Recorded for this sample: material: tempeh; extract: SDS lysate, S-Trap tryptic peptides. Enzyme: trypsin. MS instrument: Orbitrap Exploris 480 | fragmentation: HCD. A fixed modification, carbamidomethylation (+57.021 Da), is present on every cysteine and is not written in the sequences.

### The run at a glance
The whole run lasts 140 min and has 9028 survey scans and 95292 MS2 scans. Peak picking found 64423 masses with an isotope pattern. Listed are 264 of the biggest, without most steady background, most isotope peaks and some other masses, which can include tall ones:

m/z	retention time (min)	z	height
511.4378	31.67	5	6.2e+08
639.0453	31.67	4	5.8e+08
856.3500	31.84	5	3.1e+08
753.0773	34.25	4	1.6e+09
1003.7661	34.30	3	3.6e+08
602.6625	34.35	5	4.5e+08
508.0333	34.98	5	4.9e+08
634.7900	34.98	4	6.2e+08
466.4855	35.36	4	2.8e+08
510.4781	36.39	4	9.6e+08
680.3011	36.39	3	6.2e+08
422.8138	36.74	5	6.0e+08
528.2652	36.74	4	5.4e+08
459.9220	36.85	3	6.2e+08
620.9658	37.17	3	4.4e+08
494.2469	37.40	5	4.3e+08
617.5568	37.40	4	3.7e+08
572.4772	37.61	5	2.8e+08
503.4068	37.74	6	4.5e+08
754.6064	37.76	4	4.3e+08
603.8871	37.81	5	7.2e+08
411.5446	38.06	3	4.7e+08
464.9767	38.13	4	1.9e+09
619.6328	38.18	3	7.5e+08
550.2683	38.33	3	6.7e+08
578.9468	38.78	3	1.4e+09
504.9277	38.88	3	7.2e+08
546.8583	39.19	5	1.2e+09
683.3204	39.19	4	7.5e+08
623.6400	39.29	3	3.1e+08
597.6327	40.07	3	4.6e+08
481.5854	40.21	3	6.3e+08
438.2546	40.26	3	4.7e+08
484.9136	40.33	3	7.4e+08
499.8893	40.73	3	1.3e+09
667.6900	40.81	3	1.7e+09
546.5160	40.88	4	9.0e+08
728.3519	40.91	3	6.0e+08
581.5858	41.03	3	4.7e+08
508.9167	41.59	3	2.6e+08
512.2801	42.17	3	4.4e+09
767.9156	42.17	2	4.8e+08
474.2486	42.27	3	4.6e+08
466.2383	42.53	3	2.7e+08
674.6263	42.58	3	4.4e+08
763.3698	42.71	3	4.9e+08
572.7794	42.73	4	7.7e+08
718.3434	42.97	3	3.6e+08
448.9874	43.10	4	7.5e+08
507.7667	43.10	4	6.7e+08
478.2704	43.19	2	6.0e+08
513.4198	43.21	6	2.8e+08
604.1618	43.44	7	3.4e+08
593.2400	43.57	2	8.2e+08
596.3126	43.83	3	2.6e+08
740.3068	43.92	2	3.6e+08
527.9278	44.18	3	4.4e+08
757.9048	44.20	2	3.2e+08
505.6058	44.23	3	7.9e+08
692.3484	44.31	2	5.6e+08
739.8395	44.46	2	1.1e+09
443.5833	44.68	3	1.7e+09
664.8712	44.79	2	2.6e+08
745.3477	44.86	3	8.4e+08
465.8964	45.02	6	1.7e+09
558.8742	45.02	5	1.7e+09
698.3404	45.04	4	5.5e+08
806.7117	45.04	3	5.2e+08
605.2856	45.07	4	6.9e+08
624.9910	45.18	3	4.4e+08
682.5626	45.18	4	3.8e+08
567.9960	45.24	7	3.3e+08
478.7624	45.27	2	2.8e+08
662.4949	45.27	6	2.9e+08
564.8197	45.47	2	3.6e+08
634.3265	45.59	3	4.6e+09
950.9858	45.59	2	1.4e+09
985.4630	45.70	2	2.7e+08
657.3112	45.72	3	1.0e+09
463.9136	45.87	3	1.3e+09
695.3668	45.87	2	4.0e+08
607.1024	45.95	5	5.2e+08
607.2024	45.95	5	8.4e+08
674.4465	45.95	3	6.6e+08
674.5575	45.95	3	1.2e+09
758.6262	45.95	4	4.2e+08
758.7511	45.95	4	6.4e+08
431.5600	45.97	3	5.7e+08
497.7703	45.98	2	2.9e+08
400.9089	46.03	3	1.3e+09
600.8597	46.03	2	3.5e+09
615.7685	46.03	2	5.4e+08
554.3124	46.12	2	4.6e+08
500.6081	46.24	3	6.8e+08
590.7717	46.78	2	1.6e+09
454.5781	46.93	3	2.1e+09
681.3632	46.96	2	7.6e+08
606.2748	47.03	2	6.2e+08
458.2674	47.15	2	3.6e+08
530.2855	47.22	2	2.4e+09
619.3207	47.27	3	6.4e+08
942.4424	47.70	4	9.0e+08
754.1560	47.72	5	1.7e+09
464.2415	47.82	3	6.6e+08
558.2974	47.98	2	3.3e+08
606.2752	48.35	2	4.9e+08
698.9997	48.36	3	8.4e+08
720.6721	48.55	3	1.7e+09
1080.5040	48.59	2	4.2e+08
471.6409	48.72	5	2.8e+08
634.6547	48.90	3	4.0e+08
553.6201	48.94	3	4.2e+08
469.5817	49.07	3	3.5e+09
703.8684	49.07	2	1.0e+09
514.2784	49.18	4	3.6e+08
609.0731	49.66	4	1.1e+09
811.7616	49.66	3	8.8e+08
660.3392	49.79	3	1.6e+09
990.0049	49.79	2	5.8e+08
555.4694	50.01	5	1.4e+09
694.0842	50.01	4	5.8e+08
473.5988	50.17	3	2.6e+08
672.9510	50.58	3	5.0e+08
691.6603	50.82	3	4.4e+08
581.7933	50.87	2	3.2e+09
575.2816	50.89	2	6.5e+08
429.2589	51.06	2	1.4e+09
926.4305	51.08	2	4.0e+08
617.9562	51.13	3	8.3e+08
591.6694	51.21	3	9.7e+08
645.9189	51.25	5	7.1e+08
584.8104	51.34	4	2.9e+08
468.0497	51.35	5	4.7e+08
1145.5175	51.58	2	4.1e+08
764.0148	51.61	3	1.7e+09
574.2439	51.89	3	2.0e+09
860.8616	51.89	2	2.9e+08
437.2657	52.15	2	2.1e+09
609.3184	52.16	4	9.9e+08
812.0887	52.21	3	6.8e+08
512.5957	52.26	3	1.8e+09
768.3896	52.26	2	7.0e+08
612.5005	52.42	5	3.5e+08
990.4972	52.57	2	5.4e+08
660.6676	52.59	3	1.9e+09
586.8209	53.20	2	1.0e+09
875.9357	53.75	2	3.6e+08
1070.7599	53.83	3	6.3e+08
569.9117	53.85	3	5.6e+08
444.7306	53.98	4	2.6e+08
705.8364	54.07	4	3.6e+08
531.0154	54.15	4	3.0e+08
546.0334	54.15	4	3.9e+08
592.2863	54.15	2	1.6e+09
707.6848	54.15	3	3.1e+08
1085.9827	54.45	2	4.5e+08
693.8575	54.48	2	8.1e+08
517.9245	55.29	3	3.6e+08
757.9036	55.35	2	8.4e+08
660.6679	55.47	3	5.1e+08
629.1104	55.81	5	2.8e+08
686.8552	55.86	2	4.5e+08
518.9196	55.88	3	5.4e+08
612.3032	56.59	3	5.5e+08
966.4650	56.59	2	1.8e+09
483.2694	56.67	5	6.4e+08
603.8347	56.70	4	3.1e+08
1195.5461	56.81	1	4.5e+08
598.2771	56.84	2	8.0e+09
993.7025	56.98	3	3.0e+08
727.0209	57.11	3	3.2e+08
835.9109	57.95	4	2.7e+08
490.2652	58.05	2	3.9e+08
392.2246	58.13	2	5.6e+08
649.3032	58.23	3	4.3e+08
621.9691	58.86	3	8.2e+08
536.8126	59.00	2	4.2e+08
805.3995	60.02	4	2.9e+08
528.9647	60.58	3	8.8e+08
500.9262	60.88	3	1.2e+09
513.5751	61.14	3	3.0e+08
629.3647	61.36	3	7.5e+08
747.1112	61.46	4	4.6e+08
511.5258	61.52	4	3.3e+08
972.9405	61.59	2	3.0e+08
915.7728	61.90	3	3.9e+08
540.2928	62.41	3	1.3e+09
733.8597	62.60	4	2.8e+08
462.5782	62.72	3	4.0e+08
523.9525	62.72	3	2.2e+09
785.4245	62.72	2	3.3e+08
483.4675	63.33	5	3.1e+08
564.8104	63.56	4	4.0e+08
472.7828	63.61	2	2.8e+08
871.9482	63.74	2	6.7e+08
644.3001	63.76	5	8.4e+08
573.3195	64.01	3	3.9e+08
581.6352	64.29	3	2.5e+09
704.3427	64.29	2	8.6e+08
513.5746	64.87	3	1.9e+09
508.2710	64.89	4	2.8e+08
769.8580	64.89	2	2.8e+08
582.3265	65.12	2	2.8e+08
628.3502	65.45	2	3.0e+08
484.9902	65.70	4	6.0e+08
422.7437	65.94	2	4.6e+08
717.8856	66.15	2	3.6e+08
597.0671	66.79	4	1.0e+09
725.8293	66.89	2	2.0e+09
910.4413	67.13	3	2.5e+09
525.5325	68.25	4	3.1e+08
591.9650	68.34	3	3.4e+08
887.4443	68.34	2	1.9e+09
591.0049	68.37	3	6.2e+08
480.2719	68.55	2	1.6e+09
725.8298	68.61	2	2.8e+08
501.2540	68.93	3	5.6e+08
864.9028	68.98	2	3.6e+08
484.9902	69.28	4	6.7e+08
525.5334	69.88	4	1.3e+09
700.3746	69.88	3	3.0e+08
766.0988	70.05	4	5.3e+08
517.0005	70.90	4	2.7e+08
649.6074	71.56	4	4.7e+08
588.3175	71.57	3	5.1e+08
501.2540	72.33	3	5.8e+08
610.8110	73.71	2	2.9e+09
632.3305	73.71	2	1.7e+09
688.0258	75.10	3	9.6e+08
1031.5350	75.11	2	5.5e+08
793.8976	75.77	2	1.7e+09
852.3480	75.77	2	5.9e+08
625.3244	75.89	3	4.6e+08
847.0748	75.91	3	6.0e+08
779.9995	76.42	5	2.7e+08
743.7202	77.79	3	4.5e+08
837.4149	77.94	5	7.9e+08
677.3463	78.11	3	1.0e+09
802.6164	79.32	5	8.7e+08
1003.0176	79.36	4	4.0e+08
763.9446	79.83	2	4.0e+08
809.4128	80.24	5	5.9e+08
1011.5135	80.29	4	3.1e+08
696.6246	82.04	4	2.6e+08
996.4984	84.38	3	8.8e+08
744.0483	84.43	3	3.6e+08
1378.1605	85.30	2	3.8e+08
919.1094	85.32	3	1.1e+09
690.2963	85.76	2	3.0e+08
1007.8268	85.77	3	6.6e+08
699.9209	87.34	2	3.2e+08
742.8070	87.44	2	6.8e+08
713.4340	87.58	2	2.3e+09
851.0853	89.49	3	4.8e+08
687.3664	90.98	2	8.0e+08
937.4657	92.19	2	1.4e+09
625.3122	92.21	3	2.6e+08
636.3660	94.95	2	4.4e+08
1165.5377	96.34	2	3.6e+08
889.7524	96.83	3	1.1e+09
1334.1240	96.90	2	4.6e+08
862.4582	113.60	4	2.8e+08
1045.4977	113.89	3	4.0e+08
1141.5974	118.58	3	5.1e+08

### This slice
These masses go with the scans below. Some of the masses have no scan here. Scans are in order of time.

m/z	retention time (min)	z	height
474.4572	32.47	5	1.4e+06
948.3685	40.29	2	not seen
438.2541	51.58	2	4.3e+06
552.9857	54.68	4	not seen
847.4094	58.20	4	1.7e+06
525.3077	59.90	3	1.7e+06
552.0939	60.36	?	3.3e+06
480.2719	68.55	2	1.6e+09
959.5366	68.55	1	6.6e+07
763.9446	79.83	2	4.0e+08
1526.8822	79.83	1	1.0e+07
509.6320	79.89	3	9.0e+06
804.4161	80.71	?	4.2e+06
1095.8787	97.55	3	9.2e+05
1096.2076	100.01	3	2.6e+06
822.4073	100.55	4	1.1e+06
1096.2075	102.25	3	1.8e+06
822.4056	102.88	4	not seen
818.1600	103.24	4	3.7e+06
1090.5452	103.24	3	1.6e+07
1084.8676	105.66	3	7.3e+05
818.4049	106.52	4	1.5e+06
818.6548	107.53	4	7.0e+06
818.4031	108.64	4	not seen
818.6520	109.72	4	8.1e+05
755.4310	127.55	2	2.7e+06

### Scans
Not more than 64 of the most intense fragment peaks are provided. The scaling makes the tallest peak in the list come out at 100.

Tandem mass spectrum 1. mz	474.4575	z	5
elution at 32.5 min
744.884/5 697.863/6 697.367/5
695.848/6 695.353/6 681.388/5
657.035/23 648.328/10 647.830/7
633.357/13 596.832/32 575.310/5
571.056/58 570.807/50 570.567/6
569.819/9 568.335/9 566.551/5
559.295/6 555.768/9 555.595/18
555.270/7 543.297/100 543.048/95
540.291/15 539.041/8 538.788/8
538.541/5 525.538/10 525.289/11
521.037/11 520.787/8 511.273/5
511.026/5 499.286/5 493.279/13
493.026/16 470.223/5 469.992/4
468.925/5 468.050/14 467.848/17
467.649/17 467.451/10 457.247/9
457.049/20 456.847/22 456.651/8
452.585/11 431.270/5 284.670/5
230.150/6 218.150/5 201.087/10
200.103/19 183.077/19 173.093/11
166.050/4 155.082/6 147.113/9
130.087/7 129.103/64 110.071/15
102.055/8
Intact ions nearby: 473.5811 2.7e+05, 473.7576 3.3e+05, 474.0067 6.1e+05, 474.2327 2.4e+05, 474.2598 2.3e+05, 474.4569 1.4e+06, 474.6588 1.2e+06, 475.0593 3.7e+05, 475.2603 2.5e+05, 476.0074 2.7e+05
Explained peaks:
y1: 147.11
y3: 431.27
y4: 568.34
y4²⁺: 284.67
y10²⁺: 569.82
y17³⁺: 633.36
y18³⁺: 657.04
b2: 200.10
y1-H2O: 129.10
y1-NH3: 130.09
b2-NH3: 183.08
E immonium: 102.06
H immonium: 110.07
Best hit: AQAEASKRPPGHGATEVLHQRK
Conf.: probable, 90%

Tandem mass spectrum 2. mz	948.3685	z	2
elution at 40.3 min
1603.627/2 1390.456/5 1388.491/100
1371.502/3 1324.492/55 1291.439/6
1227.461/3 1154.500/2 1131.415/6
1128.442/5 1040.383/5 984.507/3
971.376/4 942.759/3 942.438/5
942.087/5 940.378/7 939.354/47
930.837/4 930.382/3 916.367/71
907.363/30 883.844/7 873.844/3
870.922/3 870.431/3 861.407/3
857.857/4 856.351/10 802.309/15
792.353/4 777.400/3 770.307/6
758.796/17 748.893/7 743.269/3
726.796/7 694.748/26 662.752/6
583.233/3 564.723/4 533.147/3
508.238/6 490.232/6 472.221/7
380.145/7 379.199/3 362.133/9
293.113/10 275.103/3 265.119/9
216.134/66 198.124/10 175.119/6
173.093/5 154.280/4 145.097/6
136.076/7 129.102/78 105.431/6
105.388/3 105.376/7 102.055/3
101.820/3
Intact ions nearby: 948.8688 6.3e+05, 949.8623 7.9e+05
Explained peaks:
y1: 175.12
y4: 583.23
y5: 743.27
y6: 856.35
y7: 971.38
y8: 1131.42
y9: 1291.44
y10: 1388.49
y10²⁺: 694.75
y11²⁺: 758.80
y12: 1603.63
y12²⁺: 802.31
y13²⁺: 883.84
b2: 293.11
b3: 380.15
b4: 508.24
b8: 1040.38
y6-CH4SO: 792.35
y10-CH4SO: 1324.49
y10-CH4SO²⁺: 662.75
y11-CH4SO²⁺: 726.80
b2-H2O: 275.10
b3-H2O: 362.13
b4-H2O: 490.23
a1: 102.06
a2: 265.12
precursor-CH4SO²⁺: 916.37
precursor-H2O²⁺: 939.35
int. SK-H2O: 198.12
int. SK: 216.13
int. YSK: 379.20
int. PCCD: 533.15
Y immonium: 136.08
Best hit: EYSKPCCDLCM(+15.99)CTR
Conf.: secure, 99%

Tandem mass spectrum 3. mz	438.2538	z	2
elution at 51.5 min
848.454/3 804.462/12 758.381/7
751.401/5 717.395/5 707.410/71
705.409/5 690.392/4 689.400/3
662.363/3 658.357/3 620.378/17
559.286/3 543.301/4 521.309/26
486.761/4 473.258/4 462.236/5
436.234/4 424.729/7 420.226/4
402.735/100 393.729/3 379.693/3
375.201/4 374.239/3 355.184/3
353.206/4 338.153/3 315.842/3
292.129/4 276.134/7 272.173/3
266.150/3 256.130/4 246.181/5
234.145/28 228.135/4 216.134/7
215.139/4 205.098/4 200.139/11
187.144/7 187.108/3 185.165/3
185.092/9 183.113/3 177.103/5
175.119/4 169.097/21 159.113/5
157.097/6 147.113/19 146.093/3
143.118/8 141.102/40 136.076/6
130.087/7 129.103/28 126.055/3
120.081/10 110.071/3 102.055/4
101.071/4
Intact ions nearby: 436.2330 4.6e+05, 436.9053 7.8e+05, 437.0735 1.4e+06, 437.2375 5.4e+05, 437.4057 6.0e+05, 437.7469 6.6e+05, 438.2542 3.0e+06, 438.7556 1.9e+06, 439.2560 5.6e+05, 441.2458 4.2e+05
Explained peaks:
y1: 147.11
y2: 246.18
y3: 374.24
y4: 521.31
y5: 620.38
y6: 707.41
y7: 804.46
y7²⁺: 402.74
b2: 169.10
b3: 256.13
y1-H2O: 129.10
y1-NH3: 130.09
y6-H2O: 689.40
y7-H2O²⁺: 393.73
a2: 141.10
a3: 228.14
int. PS-CO: 157.10
int. SV-CO: 159.11
int. PS: 185.09
int. SV: 187.11
int. FQ: 276.13
int. VFQ: 375.20
int. SVFQ: 462.24
int. PSVFQ: 559.29
int. PSVFQV: 658.36
Q immonium: 101.07
F immonium: 120.08
Best hit: APSVFQVK
Conf.: secure, 99%

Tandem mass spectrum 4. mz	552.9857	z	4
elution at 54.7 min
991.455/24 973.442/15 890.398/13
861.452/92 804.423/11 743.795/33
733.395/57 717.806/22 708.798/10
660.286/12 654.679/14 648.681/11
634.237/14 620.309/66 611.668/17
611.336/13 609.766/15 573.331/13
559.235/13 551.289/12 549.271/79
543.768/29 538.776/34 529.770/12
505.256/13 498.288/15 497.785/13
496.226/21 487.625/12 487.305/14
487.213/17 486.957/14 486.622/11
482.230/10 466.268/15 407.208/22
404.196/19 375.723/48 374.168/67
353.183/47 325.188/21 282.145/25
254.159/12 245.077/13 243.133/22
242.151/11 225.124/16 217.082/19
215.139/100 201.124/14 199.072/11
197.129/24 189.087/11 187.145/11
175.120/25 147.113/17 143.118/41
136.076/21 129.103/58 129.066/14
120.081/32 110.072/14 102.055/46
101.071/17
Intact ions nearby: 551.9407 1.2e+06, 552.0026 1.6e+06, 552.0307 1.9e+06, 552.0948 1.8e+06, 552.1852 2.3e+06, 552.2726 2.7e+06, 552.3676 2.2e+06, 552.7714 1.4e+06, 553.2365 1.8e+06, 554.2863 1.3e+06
Explained peaks:
y1: 147.11
y3: 404.20
y8²⁺: 559.24
y9²⁺: 609.77
y10²⁺: 660.29
y11²⁺: 717.81
y1-H2O: 129.10
y11-H2O²⁺: 708.80
Q immonium: 101.07
F immonium: 120.08
Y immonium: 136.08
Best hit: GQCRCLDTTDFCYKPCK
Conf.: favoured, 80%

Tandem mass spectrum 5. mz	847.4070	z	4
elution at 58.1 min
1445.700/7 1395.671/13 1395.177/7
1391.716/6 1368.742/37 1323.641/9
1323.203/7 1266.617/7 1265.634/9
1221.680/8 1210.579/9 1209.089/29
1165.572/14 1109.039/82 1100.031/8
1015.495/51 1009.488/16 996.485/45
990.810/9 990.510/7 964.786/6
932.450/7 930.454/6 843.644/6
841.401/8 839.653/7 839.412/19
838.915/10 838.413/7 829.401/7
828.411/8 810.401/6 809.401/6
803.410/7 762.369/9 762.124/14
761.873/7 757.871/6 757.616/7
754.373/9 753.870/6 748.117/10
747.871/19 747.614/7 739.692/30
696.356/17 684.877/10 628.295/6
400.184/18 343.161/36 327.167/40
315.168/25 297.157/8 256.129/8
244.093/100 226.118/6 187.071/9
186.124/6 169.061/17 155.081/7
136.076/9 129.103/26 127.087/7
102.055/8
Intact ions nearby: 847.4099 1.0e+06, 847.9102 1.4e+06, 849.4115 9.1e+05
Explained peaks:
y11: 1391.72
y11²⁺: 696.36
y12²⁺: 753.87
y13²⁺: 803.41
y16²⁺: 996.49
y18²⁺: 1109.04
y18³⁺: 739.69
y19²⁺: 1165.57
y20²⁺: 1209.09
y21²⁺: 1265.63
y24²⁺: 1395.18
y24³⁺: 930.45
y25²⁺: 1445.70
y27³⁺: 1015.50
b2: 187.07
b3: 244.09
b4: 343.16
b5: 400.18
b15: 1395.67
b22³⁺: 754.37
b25²⁺: 1323.64
y1-H2O: 129.10
y18-H2O²⁺: 1100.03
b2-H2O: 169.06
a1: 102.06
a4: 315.17
int. GP-CO: 127.09
int. GP: 155.08
int. PQ: 226.12
int. GPT: 256.13
Best hit: (+42.01)-SGGVGPTGSDISLPQEQEVDHKEQQEQHSLK
Conf.: secure, 99%

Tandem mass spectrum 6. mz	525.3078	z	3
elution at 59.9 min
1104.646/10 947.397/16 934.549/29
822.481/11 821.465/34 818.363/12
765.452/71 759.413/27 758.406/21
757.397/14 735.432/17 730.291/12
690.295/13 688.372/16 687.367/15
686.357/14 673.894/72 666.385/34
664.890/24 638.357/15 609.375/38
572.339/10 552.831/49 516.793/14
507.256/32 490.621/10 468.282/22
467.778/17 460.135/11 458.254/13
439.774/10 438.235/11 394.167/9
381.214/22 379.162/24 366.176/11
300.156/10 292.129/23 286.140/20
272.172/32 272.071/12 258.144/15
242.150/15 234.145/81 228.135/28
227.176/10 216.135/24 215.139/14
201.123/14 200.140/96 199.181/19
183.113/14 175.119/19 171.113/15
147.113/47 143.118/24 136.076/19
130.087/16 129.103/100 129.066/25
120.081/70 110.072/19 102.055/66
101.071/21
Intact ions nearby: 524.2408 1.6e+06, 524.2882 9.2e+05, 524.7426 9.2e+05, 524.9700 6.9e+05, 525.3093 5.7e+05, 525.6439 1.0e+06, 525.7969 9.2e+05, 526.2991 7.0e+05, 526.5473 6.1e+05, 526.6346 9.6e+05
Explained peaks:
y1: 175.12
y7: 821.47
y8: 934.55
y8²⁺: 467.78
y10: 1104.65
y10²⁺: 552.83
y11²⁺: 609.38
y12²⁺: 673.89
b2: 228.14
y12-H2O²⁺: 664.89
a2: 200.14
int. IGA: 242.15
int. EIG: 300.16
E immonium: 102.06
F immonium: 120.08
Best hit: NIEIGIIGADKKFR
Conf.: probable, 90%

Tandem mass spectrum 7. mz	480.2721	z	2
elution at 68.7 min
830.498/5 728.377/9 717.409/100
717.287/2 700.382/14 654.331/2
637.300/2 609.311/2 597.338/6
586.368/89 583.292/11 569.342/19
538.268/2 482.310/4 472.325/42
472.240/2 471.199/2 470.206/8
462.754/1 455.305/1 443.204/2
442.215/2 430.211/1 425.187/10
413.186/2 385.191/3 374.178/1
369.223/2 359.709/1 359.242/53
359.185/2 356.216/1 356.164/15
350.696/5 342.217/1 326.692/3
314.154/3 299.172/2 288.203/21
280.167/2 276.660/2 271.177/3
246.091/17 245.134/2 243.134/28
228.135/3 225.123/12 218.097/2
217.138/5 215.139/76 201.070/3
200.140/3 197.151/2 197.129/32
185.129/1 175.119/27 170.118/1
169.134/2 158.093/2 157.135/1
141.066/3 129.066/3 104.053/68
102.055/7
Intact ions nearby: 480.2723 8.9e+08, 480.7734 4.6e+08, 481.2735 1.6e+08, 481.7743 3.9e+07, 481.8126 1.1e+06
Explained peaks:
y1: 175.12
y2: 288.20
y3: 359.24
y4: 472.33
y5: 586.37
y6: 717.41
y7: 830.50
b2: 243.13
b3: 374.18
y1-NH3: 158.09
y2-NH3: 271.18
y3-NH3: 342.22
y5-NH3: 569.34
y6-NH3: 700.38
y6-NH3²⁺: 350.70
b2-H2O: 225.12
b3-H2O: 356.16
b4-H2O: 470.21
b5-H2O: 583.29
b6-H2O: 654.33
a1: 102.06
a2: 215.14
int. LA-CO: 157.14
int. LA: 185.13
int. NL-CO: 200.14
int. LM-CO: 217.14
int. MN-CO: 218.10
int. NL: 228.14
int. LM: 245.13
int. MN: 246.09
int. NLA: 299.17
int. MNLA: 430.21
M immonium: 104.05
Best hit: ELMNLAIR
Conf.: secure, 99%

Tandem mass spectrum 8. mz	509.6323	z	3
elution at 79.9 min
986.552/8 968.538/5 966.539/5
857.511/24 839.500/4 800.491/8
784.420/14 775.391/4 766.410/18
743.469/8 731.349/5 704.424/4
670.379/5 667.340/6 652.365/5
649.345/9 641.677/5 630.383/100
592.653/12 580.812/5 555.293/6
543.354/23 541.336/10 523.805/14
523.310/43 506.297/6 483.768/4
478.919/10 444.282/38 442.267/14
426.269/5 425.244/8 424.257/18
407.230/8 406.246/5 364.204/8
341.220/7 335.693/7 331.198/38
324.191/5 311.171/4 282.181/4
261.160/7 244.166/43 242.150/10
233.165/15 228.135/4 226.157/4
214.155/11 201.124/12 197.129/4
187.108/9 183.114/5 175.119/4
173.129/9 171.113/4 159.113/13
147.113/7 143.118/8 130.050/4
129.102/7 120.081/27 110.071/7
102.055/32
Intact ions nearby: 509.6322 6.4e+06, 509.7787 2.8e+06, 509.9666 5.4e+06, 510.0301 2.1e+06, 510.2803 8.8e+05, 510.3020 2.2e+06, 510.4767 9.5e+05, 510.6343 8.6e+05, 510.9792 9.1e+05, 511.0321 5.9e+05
Explained peaks:
y1: 147.11
y2: 244.17
y3: 331.20
y4: 444.28
y5: 543.35
y6: 630.38
y7: 743.47
y8: 800.49
y9: 857.51
y10: 986.55
b2: 242.15
b3: 341.22
b4: 442.27
b5: 541.34
b6: 670.38
b8: 784.42
y1-H2O: 129.10
y2-H2O: 226.16
y4-H2O: 426.27
y9-H2O: 839.50
y10-H2O: 968.54
b3-NH3: 324.19
b4-H2O: 424.26
b4-NH3: 425.24
b6-H2O: 652.37
b8-H2O: 766.41
a2: 214.16
int. GL-CO: 143.12
int. SV-CO: 159.11
int. GL: 171.11
int. VT-CO: 173.13
int. VT-H2O: 183.11
int. SV: 187.11
int. VT: 201.12
int. GGL: 228.14
E immonium: 102.06
Best hit: QIVTVEGGLSVISPK
Conf.: secure, 99%

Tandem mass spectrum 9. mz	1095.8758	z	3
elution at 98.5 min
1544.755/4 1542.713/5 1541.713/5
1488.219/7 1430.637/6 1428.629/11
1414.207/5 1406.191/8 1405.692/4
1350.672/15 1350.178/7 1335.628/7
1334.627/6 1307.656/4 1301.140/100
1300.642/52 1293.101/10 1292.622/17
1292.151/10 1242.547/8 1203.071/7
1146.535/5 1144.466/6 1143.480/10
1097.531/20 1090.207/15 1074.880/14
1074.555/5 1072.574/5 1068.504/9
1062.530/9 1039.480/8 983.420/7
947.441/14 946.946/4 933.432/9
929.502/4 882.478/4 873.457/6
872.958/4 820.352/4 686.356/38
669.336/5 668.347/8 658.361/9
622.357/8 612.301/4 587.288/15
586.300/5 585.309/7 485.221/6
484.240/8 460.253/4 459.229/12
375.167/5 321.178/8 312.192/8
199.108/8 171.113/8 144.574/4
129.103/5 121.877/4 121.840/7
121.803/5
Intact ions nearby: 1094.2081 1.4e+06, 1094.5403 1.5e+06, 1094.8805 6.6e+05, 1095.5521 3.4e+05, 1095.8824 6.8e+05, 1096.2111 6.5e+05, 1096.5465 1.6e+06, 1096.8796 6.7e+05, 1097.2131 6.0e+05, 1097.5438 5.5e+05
Explained peaks:
y3: 321.18
y4: 484.24
y5: 612.30
y9: 1143.48
y10: 1242.55
y11: 1428.63
y12: 1541.71
y22²⁺: 1300.64
y23²⁺: 1350.18
y24²⁺: 1414.21
b2: 199.11
b3: 312.19
b4: 459.23
b5: 587.29
b6: 686.36
b8: 882.48
b16²⁺: 872.96
b17²⁺: 929.50
y1-H2O: 129.10
y24-NH3²⁺: 1405.69
b6-CH4SO: 622.36
b6-H2O: 668.35
b6-NH3: 669.34
a2: 171.11
a6: 658.36
precursor-NH3³⁺: 1090.21
int. PLM(+15.99)QV: 585.31
b16²⁺ isotope: 873.46
y22²⁺ isotope: 1301.14
y23²⁺ isotope: 1350.67
y24-NH3²⁺ isotope: 1406.19
y12 isotope: 1542.71
Best hit: TPLM(+15.99)QVPVLVDLNGNHLWVNCEQQYSSK
Conf.: probable, 90%

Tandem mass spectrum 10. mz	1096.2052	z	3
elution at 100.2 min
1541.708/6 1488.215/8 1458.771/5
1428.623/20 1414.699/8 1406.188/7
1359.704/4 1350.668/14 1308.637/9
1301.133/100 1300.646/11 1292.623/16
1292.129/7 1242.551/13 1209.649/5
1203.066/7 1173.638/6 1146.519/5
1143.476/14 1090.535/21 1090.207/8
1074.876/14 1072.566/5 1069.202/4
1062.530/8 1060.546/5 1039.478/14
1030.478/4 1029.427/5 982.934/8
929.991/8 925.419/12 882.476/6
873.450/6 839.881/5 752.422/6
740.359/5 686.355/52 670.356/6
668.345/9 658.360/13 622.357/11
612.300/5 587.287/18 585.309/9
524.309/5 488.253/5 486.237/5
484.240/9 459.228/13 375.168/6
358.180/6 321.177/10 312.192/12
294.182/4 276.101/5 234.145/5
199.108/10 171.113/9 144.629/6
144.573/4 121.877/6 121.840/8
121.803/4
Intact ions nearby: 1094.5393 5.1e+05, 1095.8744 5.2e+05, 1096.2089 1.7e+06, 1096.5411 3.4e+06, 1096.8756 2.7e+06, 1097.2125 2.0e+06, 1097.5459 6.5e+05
Relative to scan 9, the neutral mass is about 0.99 Da heavier. The peaks in common include that scan's b8, y3, y4, y5, y9, y10, y11 and y12. Moved by the same mass, divided by the ion's charge: that scan's b16²⁺ to 873.45, b17²⁺ to 929.99, y22²⁺ to 1301.13, y23²⁺ to 1350.67, y24²⁺ to 1414.70.
Explained peaks:
y2: 234.15
y3: 321.18
y4: 484.24
y5: 612.30
y6: 740.36
y8: 1029.43
y9: 1143.48
y10: 1242.55
y11: 1428.62
y12: 1541.71
y13²⁺: 839.88
y15²⁺: 925.42
y16²⁺: 982.93
y17²⁺: 1039.48
y19²⁺: 1146.52
y20²⁺: 1203.07
y22²⁺: 1301.13
y23²⁺: 1350.67
y24²⁺: 1414.70
y25²⁺: 1488.22
b2: 199.11
b3: 312.19
b4: 459.23
b5: 587.29
b6: 686.36
b8: 882.48
b11: 1209.65
b16²⁺: 873.45
b17²⁺: 929.99
b19²⁺: 1072.57
y17-H2O²⁺: 1030.48
y22-H2O²⁺: 1292.13
y22-NH3²⁺: 1292.62
y24-NH3²⁺: 1406.19
b3-H2O: 294.18
b6-CH4SO: 622.36
b6-H2O: 668.35
a2: 171.11
a6: 658.36
precursor-CH4SO³⁺: 1074.88
precursor-H2O³⁺: 1090.21
precursor-NH3³⁺: 1090.54
int. M(+15.99)Q: 276.10
int. PLM(+15.99): 358.18
int. M(+15.99)QV: 375.17
int. PLM(+15.99)Q: 486.24
int. LM(+15.99)QV: 488.25
int. PVLVD: 524.31
int. PLM(+15.99)QV: 585.31
Best hit: TPLM(+15.99)QVPVLVDLN(+0.98)GNHLWVNCEQQYSSK
Conf.: probable, 95%

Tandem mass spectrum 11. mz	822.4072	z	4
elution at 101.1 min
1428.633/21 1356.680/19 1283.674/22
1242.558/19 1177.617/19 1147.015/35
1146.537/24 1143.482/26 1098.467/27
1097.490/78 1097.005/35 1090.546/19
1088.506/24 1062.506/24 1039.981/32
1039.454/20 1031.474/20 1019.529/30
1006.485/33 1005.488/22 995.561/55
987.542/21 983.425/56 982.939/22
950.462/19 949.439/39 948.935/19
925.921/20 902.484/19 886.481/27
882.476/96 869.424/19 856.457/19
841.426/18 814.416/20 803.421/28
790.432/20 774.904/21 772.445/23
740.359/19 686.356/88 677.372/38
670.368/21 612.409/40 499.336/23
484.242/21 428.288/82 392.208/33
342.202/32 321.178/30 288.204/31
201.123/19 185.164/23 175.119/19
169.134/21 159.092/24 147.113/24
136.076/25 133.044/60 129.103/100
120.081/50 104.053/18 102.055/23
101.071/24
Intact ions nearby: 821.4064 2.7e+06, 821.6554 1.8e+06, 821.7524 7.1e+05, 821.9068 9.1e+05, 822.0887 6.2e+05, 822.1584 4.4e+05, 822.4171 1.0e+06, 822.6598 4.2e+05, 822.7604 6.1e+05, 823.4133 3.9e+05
Same neutral mass as scan 10, at another charge. A modification may sit on another residue here, which would move the fragments between the two sites. The peaks in common include scan 10's y3, y4, y6, y9, y10, y11, y16²⁺ and y19²⁺.
Explained peaks:
y1: 147.11
y3: 321.18
y4: 484.24
y6: 740.36
y9: 1143.48
y10: 1242.56
y11: 1428.63
y15²⁺: 925.92
y16²⁺: 982.94
y17²⁺: 1039.45
y18²⁺: 1097.01
y19²⁺: 1146.54
y27³⁺: 1062.51
b6: 686.36
b8: 882.48
b9: 995.56
y1-H2O: 129.10
Q immonium: 101.07
E immonium: 102.06
M immonium: 104.05
C(cam) immonium: 133.04
Y immonium: 136.08
W immonium: 159.09
Best hit: TPLM(+15.99)QVPVLVDLNGN(+0.98)HLWVNCEQQYSSK
Conf.: uncertain, 60%
Close rivals: TPLM(+15.99)QVPVLVDLN(+0.98)GNHLWVNCEQQYSSK [outside chance, 35%]
Localization is not certain.

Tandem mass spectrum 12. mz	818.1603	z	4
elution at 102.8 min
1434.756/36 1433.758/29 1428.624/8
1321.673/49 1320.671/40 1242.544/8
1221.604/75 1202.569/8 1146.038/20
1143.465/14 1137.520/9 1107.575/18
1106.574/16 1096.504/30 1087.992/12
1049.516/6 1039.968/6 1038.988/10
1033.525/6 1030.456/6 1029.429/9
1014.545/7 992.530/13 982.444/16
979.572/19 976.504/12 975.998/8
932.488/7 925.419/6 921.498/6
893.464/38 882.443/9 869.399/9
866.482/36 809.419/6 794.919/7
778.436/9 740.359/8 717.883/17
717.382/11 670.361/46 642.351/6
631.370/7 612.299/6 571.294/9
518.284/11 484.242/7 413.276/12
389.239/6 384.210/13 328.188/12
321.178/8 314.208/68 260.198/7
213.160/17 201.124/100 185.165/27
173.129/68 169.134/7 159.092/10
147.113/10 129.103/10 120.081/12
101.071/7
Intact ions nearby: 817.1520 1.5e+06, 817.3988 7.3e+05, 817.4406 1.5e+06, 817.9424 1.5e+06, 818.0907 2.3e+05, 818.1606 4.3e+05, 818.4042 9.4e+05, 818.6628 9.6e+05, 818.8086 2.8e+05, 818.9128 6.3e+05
Against scan 9, this peptide measures about 15.99 Da lighter. Shared peaks include scan 9's y3, y4, y5, y9, y10 and y11. Shifted by that mass, divided by the ion's charge: that scan's b5 to 571.29, b6 to 670.36, b8 to 866.48, b17²⁺ to 921.50.
Explained peaks:
y1: 147.11
y3: 321.18
y4: 484.24
y5: 612.30
y6: 740.36
y7: 869.40
y8: 1029.43
y9: 1143.47
y10: 1242.54
y11: 1428.62
y15²⁺: 925.42
y16²⁺: 982.44
y17²⁺: 1038.99
y18²⁺: 1096.50
y19²⁺: 1146.04
y20²⁺: 1202.57
b5: 571.29
b6: 670.36
b8: 866.48
b9: 979.57
b17²⁺: 921.50
b18²⁺: 1014.55
y1-H2O: 129.10
y17-NH3²⁺: 1030.46
y18-NH3²⁺: 1087.99
y19-NH3²⁺: 1137.52
b23-H2O²⁺: 1320.67
int. LVD: 328.19
Q immonium: 101.07
W immonium: 159.09
Best hit: TPLMQVPVLVDLNGNHLWVNCEQQYSSK
Conf.: secure, 99%

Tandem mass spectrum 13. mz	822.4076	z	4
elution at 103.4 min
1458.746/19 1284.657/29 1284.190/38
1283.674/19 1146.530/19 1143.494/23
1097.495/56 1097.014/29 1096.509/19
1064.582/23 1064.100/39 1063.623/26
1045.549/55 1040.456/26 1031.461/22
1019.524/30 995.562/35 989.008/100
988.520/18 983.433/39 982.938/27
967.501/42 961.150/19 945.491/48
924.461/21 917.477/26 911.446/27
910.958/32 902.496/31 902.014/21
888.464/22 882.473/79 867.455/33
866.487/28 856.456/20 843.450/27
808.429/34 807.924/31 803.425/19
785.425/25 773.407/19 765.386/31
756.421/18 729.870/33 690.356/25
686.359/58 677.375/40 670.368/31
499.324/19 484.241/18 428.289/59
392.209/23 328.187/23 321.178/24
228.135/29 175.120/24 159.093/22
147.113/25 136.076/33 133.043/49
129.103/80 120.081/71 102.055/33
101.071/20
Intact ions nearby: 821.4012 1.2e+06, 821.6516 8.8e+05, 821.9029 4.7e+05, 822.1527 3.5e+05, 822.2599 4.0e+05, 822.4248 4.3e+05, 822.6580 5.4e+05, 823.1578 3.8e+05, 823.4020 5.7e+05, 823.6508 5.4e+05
Explained peaks:
y1: 147.11
y3: 321.18
y4: 484.24
y9: 1143.49
y16²⁺: 982.94
y19²⁺: 1146.53
b6: 686.36
b8: 882.47
b9: 995.56
y1-H2O: 129.10
b7-H2O: 765.39
Q immonium: 101.07
E immonium: 102.06
C(cam) immonium: 133.04
Y immonium: 136.08
W immonium: 159.09
y16²⁺ isotope: 983.43
Best hit: TPLM(+15.99)QVPVLVDLN(+0.98)GNHLWVNCEQQYSSK
Conf.: uncertain, 40%
Close rivals: TP(+15.99)LMQVPVLVDLN(+0.98)GNHLWVNCEQQYSSK [outside chance, 30%]; TPLM(+15.99)QVPVLVDLNGN(+0.98)HLWVNCEQQYSSK [outside chance, 10%]
Localization is not certain.

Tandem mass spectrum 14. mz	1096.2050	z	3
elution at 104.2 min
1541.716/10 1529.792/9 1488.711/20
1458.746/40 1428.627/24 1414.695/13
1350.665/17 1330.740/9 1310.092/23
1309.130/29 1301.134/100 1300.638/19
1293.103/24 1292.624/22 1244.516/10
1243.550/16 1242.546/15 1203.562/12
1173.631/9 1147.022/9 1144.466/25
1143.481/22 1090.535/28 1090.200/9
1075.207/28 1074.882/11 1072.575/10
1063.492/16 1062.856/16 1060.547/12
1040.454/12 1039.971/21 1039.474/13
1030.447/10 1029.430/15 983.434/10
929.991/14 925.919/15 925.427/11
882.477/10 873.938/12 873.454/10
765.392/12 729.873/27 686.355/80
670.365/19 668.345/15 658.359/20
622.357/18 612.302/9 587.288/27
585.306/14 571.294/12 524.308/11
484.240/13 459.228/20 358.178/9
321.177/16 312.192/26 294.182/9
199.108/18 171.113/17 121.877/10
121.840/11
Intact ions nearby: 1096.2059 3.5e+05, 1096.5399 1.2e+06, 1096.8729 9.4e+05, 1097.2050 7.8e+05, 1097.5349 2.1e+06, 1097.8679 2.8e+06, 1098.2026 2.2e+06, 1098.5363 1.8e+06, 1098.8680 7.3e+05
The same precursor as scan 10, but 4 min later. The peaks in common include scan 10's y10, y11, y12, y15²⁺, y17²⁺, y22²⁺, y23²⁺ and y24²⁺.
Explained peaks:
y3: 321.18
y4: 484.24
y5: 612.30
y8: 1029.43
y9: 1143.48
y10: 1242.55
y11: 1428.63
y12: 1541.72
y15²⁺: 925.43
y17²⁺: 1039.47
y22²⁺: 1301.13
y23²⁺: 1350.67
y24²⁺: 1414.70
b2: 199.11
b3: 312.19
b4: 459.23
b5: 587.29
b6: 686.36
b8: 882.48
b16²⁺: 873.45
b17²⁺: 929.99
b19²⁺: 1072.58
y22-NH3²⁺: 1292.62
b3-H2O: 294.18
b6-CH4SO: 622.36
b6-H2O: 668.35
b7-H2O: 765.39
a2: 171.11
a6: 658.36
precursor-H2O³⁺: 1090.20
precursor-NH3³⁺: 1090.54
int. PLM(+15.99): 358.18
int. PVLVD: 524.31
int. PLM(+15.99)QV: 585.31
y17²⁺ isotope: 1039.97
y10 isotope: 1243.55
Best hit: TPLM(+15.99)QVPVLVDLN(+0.98)GNHLWVNCEQQYSSK
Conf.: probable, 90%
Close rivals: TPLM(+15.99)QVPVLVDLNGN(+0.98)HLWVNCEQQYSSK [outside chance, 5%]
Localization is not certain.

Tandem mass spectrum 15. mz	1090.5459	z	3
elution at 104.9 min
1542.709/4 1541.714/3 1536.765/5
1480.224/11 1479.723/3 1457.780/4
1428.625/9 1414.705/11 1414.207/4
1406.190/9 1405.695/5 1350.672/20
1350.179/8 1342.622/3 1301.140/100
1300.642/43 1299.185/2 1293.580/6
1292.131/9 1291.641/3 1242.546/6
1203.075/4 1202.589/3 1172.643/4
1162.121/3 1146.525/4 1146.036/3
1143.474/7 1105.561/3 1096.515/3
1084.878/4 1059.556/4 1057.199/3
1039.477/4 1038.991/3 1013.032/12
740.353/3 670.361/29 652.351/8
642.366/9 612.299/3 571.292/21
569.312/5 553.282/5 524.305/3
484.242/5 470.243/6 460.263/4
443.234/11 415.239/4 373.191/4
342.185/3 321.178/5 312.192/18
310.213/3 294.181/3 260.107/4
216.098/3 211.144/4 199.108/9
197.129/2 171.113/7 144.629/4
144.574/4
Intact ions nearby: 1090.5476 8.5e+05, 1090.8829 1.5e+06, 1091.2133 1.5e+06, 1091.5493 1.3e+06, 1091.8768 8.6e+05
The same neutral mass as scan 12, at another charge, but 2 min later. The peaks in common include that scan's y6, y9, y10, y11, y17²⁺, y18²⁺, y19²⁺ and y20²⁺.
Explained peaks:
y3: 321.18
y4: 484.24
y5: 612.30
y6: 740.35
y9: 1143.47
y10: 1242.55
y11: 1428.63
y12: 1541.71
y17²⁺: 1038.99
y18²⁺: 1096.52
y19²⁺: 1146.04
y20²⁺: 1202.59
y22²⁺: 1300.64
y23²⁺: 1350.18
y24²⁺: 1414.21
y25²⁺: 1479.72
b2: 199.11
b3: 312.19
b4: 443.23
b5: 571.29
b6: 670.36
y22-H2O²⁺: 1291.64
y22-NH3²⁺: 1292.13
y24-NH3²⁺: 1405.70
b3-H2O: 294.18
b5-H2O: 553.28
b6-H2O: 652.35
a2: 171.11
a4: 415.24
a6: 642.37
precursor-NH3³⁺: 1084.88
int. VP: 197.13
int. PL: 211.14
int. MQ: 260.11
int. PVL: 310.21
int. PLM: 342.19
int. LMQ: 373.19
int. PLMQ: 470.24
int. PLMQV: 569.31
y22²⁺ isotope: 1301.14
y23²⁺ isotope: 1350.67
y24-NH3²⁺ isotope: 1406.19
y24²⁺ isotope: 1414.71
y25²⁺ isotope: 1480.22
y12 isotope: 1542.71
Best hit: TPLMQVPVLVDLNGNHLWVNCEQQYSSK
Conf.: secure, 99%

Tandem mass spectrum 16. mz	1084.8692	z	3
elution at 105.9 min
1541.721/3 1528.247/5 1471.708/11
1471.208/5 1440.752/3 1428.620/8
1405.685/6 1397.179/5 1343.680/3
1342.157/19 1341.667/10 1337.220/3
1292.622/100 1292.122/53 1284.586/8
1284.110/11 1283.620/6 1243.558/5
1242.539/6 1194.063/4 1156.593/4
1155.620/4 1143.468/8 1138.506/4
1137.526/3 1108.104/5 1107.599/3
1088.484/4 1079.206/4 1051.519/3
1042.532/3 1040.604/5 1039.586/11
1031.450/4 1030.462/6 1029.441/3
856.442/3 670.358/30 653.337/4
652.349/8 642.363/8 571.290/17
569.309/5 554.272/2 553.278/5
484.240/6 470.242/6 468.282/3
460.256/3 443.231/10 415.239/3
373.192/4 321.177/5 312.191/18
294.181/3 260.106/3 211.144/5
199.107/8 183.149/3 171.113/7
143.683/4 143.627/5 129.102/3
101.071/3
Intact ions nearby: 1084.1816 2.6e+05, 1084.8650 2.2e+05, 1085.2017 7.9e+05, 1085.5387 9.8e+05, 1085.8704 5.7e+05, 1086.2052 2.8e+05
Explained peaks:
y3: 321.18
y4: 484.24
y8: 1029.44
y9: 1143.47
y10: 1242.54
y11: 1428.62
y12: 1541.72
y17²⁺: 1030.46
y19²⁺: 1137.53
y20²⁺: 1194.06
y22²⁺: 1292.12
y23²⁺: 1341.67
y24²⁺: 1405.69
y25²⁺: 1471.21
b2: 199.11
b3: 312.19
b4: 443.23
b5: 571.29
b6: 670.36
b16²⁺: 856.44
y1-H2O: 129.10
y22-NH3²⁺: 1283.62
y24-NH3²⁺: 1397.18
b3-H2O: 294.18
b5-H2O: 553.28
b5-NH3: 554.27
b6-H2O: 652.35
b6-NH3: 653.34
a2: 171.11
a4: 415.24
a6: 642.36
precursor-NH3³⁺: 1079.21
int. PL-CO: 183.15
int. PL: 211.14
int. MQ: 260.11
int. LMQ: 373.19
int. PLMQ: 470.24
int. PLMQV: 569.31
Q immonium: 101.07
y22²⁺ isotope: 1292.62
y23²⁺ isotope: 1342.16
y25²⁺ isotope: 1471.71
Best hit: TPLMQVPVLVDLNGN(-17.03)HLWVNCEQQYSSK
Conf.: outside chance, 35%
Close rivals: TPLMQVPVLVDLN(-17.03)GNHLWVNCEQQYSSK [outside chance, 35%]
Localization is not certain.

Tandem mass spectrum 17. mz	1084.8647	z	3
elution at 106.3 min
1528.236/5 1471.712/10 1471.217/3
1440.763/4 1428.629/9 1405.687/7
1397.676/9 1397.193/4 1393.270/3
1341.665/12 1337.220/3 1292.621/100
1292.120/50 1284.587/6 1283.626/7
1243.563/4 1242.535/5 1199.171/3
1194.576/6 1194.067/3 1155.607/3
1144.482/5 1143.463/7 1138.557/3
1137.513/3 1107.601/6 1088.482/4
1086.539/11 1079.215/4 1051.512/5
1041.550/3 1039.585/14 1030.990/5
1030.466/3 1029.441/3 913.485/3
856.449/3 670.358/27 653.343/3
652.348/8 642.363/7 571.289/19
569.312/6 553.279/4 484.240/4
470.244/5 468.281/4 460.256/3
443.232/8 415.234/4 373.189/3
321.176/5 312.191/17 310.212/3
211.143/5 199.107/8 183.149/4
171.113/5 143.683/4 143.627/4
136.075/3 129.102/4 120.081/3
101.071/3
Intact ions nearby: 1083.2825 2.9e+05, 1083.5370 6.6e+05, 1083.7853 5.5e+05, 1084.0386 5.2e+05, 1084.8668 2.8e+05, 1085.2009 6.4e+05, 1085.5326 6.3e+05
Explained peaks:
y3: 321.18
y4: 484.24
y8: 1029.44
y9: 1143.46
y10: 1242.54
y11: 1428.63
y17²⁺: 1030.47
y19²⁺: 1137.51
y20²⁺: 1194.07
y22²⁺: 1292.12
y23²⁺: 1341.67
y24²⁺: 1405.69
y25²⁺: 1471.22
b2: 199.11
b3: 312.19
b4: 443.23
b5: 571.29
b6: 670.36
b16²⁺: 856.45
y1-H2O: 129.10
y22-NH3²⁺: 1283.63
y24-NH3²⁺: 1397.19
b5-H2O: 553.28
b6-H2O: 652.35
b6-NH3: 653.34
a2: 171.11
a4: 415.23
a6: 642.36
int. PL-CO: 183.15
int. PL: 211.14
int. PVL: 310.21
int. LMQ: 373.19
int. PLMQ: 470.24
int. PLMQV: 569.31
Q immonium: 101.07
Y immonium: 136.08
y20²⁺ isotope: 1194.58
y22²⁺ isotope: 1292.62
y25²⁺ isotope: 1471.71
Best hit: TPLMQVPVLVDLN(-17.03)GNHLWVNCEQQYSSK
Conf.: outside chance, 35%
Close rivals: TPLMQVPVLVDLNGN(-17.03)HLWVNCEQQYSSK [outside chance, 35%]
Localization is not certain.

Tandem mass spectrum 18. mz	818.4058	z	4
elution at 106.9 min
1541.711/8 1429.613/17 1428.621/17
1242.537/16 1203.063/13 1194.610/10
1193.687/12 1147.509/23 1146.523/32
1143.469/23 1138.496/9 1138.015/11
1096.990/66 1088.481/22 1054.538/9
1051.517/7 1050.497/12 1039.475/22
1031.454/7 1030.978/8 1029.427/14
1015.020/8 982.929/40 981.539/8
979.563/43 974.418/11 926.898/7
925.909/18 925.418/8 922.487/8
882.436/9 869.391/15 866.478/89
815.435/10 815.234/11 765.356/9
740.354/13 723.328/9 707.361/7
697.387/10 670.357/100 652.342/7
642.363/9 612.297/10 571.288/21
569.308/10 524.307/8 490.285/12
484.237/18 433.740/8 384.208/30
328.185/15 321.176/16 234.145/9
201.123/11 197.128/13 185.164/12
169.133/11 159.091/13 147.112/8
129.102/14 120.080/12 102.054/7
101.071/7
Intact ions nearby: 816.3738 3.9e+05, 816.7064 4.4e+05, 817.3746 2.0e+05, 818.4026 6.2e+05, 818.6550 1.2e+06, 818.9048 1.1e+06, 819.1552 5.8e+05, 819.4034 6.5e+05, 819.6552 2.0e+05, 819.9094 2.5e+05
Against scan 15, the neutral mass is about 0.98 Da heavier. Shared peaks include that scan's y3, y4, y5, y6, y9, y10, y11 and y12. Shifted by that mass, divided by the ion's charge: that scan's y17²⁺ to 1039.48, y18²⁺ to 1096.99, y19²⁺ to 1146.52, y20²⁺ to 1203.06.
Explained peaks:
y1: 147.11
y2: 234.15
y3: 321.18
y4: 484.24
y5: 612.30
y6: 740.35
y7: 869.39
y8: 1029.43
y9: 1143.47
y10: 1242.54
y11: 1428.62
y12: 1541.71
y15²⁺: 925.42
y16²⁺: 982.93
y17²⁺: 1039.48
y18²⁺: 1096.99
y19²⁺: 1146.52
y20²⁺: 1203.06
b5: 571.29
b6: 670.36
b8: 866.48
b9: 979.56
b18²⁺: 1015.02
y1-H2O: 129.10
y6-NH3: 723.33
y16-NH3²⁺: 974.42
y18-NH3²⁺: 1088.48
y19-NH3²⁺: 1138.02
b6-H2O: 652.34
a6: 642.36
int. VP-CO: 169.13
int. VP: 197.13
int. LVD: 328.19
int. PVLVD: 524.31
int. PLMQV: 569.31
Q immonium: 101.07
E immonium: 102.05
W immonium: 159.09
y11 isotope: 1429.61
Best hit: TPLMQVPVLVDLN(+0.98)GNHLWVNCEQQYSSK
Conf.: favoured, 75%
Close rivals: TPLMQVPVLVDLNGN(+0.98)HLWVNCEQQYSSK [outside chance, 20%]
Localization is not certain.

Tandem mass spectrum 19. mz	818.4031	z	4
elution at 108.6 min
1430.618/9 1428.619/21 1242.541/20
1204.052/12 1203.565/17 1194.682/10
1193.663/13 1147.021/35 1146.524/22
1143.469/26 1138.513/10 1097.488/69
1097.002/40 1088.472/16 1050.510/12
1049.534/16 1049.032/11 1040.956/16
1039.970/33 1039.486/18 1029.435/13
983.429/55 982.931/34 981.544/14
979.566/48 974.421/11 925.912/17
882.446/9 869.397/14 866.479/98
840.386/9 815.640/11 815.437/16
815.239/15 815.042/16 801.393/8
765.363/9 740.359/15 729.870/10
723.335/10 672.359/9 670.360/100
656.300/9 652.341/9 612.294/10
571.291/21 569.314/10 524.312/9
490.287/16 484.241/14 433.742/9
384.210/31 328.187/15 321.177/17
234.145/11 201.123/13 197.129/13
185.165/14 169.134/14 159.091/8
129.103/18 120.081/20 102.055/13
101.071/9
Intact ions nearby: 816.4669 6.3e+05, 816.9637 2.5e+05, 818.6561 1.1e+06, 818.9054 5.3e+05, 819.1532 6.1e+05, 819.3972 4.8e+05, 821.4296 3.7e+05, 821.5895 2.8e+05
Against scan 15, this peptide measures about 0.97 Da heavier. The peaks in common include scan 15's b6, y3, y4, y5, y6, y9, y10 and y11. Shifted by that mass, divided by the ion's charge: that scan's y17²⁺ to 1039.49, y19²⁺ to 1146.52.
Explained peaks:
y2: 234.15
y3: 321.18
y4: 484.24
y5: 612.29
y6: 740.36
y7: 869.40
y8: 1029.44
y9: 1143.47
y10: 1242.54
y11: 1428.62
y15²⁺: 925.91
y16²⁺: 982.93
y17²⁺: 1039.49
y19²⁺: 1146.52
b5: 571.29
b6: 670.36
b8: 866.48
b9: 979.57
b11: 1193.66
y1-H2O: 129.10
y6-NH3: 723.34
y16-NH3²⁺: 974.42
y18-NH3²⁺: 1088.47
b6-H2O: 652.34
int. VP-CO: 169.13
int. VP: 197.13
int. LVD: 328.19
int. PLMQV: 569.31
Q immonium: 101.07
E immonium: 102.06
W immonium: 159.09
y16²⁺ isotope: 983.43
y19²⁺ isotope: 1147.02
Best hit: TPLMQVPVLVDLNGN(+0.98)HLWVNCEQQYSSK
Conf.: favoured, 70%
Close rivals: TPLMQVPVLVDLN(+0.98)GNHLWVNCEQQYSSK [outside chance, 15%]
Localization is not certain.

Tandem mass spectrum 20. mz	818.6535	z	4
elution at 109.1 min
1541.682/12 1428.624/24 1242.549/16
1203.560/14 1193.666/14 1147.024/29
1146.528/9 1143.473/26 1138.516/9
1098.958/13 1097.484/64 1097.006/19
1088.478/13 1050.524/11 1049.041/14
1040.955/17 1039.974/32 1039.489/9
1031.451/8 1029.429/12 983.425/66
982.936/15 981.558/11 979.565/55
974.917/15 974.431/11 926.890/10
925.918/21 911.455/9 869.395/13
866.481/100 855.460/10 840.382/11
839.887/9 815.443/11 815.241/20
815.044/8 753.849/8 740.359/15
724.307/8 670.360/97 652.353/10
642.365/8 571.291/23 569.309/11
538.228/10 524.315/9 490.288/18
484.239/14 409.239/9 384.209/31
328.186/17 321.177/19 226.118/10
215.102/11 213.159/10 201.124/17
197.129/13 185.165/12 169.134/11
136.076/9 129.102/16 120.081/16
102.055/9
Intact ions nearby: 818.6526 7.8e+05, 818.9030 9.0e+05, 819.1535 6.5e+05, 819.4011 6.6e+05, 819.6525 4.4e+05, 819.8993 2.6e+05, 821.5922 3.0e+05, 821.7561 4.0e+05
Relative to scan 15, this peptide measures about 1.97 Da heavier. The peaks in common include scan 15's b5, b6, y3, y4, y6, y9, y10 and y11. Moved by the same mass, divided by the ion's charge: scan 15's y17²⁺ to 1039.97, y18²⁺ to 1097.48, y19²⁺ to 1147.02, y20²⁺ to 1203.56.
Explained peaks:
y3: 321.18
y4: 484.24
y6: 740.36
y7: 869.40
y8: 1029.43
y9: 1143.47
y10: 1242.55
y11: 1428.62
y13²⁺: 839.89
y15²⁺: 925.92
y16²⁺: 983.43
y17²⁺: 1039.97
y18²⁺: 1097.48
y19²⁺: 1147.02
y20²⁺: 1203.56
b5: 571.29
b6: 670.36
b8: 866.48
b9: 979.57
b11: 1193.67
y1-H2O: 129.10
y16-H2O²⁺: 974.43
y16-NH3²⁺: 974.92
y17-NH3²⁺: 1031.45
y18-H2O²⁺: 1088.48
y19-NH3²⁺: 1138.52
b6-H2O: 652.35
a6: 642.37
int. VP-CO: 169.13
int. VL-CO: 185.17
int. VP: 197.13
int. VL: 213.16
int. VD: 215.10
int. LVD: 328.19
int. PLMQV: 569.31
E immonium: 102.06
Y immonium: 136.08
y13²⁺ isotope: 840.38
Best hit: TPLMQVPVLVDLN(+0.98)GN(+0.98)HLWVNCEQQYSSK
Conf.: probable, 95%

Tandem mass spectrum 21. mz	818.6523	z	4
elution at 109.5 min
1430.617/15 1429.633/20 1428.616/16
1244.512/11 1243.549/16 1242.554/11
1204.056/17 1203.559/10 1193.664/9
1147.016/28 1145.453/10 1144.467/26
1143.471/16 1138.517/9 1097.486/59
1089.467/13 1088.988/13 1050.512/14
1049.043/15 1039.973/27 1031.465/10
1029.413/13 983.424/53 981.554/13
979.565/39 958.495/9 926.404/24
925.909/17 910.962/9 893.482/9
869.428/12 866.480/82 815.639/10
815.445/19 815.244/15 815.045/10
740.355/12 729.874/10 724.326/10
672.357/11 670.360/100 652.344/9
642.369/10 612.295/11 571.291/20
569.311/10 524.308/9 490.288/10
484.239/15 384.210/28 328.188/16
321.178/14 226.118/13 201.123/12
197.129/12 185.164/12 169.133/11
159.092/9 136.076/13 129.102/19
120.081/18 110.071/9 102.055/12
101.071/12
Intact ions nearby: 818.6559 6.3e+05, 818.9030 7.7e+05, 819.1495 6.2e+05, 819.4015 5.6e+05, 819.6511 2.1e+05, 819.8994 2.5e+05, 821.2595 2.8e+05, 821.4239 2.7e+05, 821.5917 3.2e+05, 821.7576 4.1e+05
The same precursor as scan 20 and at about the same time. Shared peaks include scan 20's y10, y11, y15²⁺, y16²⁺, y17²⁺, y18²⁺, y19²⁺ and y20²⁺.
Explained peaks:
y3: 321.18
y4: 484.24
y5: 612.30
y6: 740.36
y9: 1143.47
y10: 1242.55
y11: 1428.62
y15²⁺: 925.91
y16²⁺: 983.42
y17²⁺: 1039.97
y18²⁺: 1097.49
y19²⁺: 1147.02
y20²⁺: 1203.56
b5: 571.29
b6: 670.36
b8: 866.48
b9: 979.57
b11: 1193.66
y1-H2O: 129.10
y17-NH3²⁺: 1031.47
y19-NH3²⁺: 1138.52
b6-H2O: 652.34
a6: 642.37
int. VP-CO: 169.13
int. VP: 197.13
int. LVD: 328.19
int. PVLVD: 524.31
int. PLMQV: 569.31
Q immonium: 101.07
E immonium: 102.06
H immonium: 110.07
Y immonium: 136.08
W immonium: 159.09
y15²⁺ isotope: 926.40
y20²⁺ isotope: 1204.06
y10 isotope: 1243.55
Best hit: TPLMQVPVLVDLN(+0.98)GN(+0.98)HLWVNCEQQYSSK
Conf.: probable, 90%

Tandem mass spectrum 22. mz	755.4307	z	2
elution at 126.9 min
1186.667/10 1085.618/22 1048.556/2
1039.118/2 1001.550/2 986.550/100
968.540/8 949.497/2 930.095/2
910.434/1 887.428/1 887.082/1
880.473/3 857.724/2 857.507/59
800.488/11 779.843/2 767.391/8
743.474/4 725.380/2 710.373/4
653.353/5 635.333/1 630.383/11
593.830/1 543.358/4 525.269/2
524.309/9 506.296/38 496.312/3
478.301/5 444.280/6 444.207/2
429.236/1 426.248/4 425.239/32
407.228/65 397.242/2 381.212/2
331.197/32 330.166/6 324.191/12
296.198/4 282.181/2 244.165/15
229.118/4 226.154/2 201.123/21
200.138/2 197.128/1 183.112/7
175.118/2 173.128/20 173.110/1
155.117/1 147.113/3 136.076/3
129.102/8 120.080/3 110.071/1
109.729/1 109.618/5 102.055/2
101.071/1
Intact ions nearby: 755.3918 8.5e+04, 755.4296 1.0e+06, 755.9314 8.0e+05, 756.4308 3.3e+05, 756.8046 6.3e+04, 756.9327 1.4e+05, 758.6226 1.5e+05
Relative to scan 8, this peptide measures about 17.03 Da lighter. Recurring here: scan 8's y2, y3, y4, y6, y7, y8, y9 and y10. Moved by the same mass: scan 8's b3 to 324.19, b4 to 425.24, b5 to 524.31, b6 to 653.35, b8 to 767.39.
Explained peaks:
y1: 147.11
y2: 244.17
y3: 331.20
y4: 444.28
y6: 630.38
y7: 743.47
y8: 800.49
y9: 857.51
y10: 986.55
y11: 1085.62
y12: 1186.67
y12²⁺: 593.83
b3: 324.19
b4: 425.24
b5: 524.31
b6: 653.35
b7: 710.37
b8: 767.39
b9: 880.47
y1-H2O: 129.10
y2-H2O: 226.15
y10-H2O: 968.54
b4-H2O: 407.23
b5-H2O: 506.30
b6-H2O: 635.33
b10-H2O: 949.50
b11-H2O: 1048.56
a2: 197.13
a3: 296.20
a4: 397.24
a5: 496.31
int. VT-CO: 173.13
int. VT-H2O: 183.11
int. VT: 201.12
int. VE: 229.12
int. TVE: 330.17
int. VTVE: 429.24
Q immonium: 101.07
E immonium: 102.06
Best hit: (-17.03)-QIVTVEGGLSVISPK
Conf.: secure, 99%

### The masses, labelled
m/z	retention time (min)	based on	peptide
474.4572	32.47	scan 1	AQAEASKRPPGHGATEVLHQRK
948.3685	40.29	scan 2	EYSKPCCDLCM(+15.99)CTR
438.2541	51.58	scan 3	APSVFQVK
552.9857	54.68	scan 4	GQCRCLDTTDFCYKPCK (uncertain)
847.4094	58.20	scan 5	(+42.01)-SGGVGPTGSDISLPQEQEVDHKEQQEQHSLK
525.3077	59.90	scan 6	NIEIGIIGADKKFR
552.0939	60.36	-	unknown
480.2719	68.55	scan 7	ELMNLAIR
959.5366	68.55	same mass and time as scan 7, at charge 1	ELMNLAIR
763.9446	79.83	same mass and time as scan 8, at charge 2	QIVTVEGGLSVISPK
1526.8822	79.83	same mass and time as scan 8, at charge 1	QIVTVEGGLSVISPK
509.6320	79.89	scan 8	QIVTVEGGLSVISPK
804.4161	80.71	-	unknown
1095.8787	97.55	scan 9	TPLM(+15.99)QVPVLVDLNGNHLWVNCEQQYSSK
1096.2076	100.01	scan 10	TPLM(+15.99)QVPVLVDLN(+0.98)GNHLWVNCEQQYSSK
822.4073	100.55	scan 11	TPLM(+15.99)QVPVLVDLNGN(+0.98)HLWVNCEQQYSSK (site uncertain)
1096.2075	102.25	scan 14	TPLM(+15.99)QVPVLVDLN(+0.98)GNHLWVNCEQQYSSK (site uncertain)
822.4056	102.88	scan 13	TPLM(+15.99)QVPVLVDLN(+0.98)GNHLWVNCEQQYSSK (only a guess)
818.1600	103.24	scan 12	TPLMQVPVLVDLNGNHLWVNCEQQYSSK
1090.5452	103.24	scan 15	TPLMQVPVLVDLNGNHLWVNCEQQYSSK
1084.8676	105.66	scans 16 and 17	TPLMQVPVLVDLNGN(-17.03)HLWVNCEQQYSSK (only a guess)
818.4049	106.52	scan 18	TPLMQVPVLVDLN(+0.98)GNHLWVNCEQQYSSK (site uncertain)
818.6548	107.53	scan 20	TPLMQVPVLVDLN(+0.98)GN(+0.98)HLWVNCEQQYSSK
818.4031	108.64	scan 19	TPLMQVPVLVDLNGN(+0.98)HLWVNCEQQYSSK (site uncertain)
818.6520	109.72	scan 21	TPLMQVPVLVDLN(+0.98)GN(+0.98)HLWVNCEQQYSSK
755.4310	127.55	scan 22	(-17.03)-QIVTVEGGLSVISPK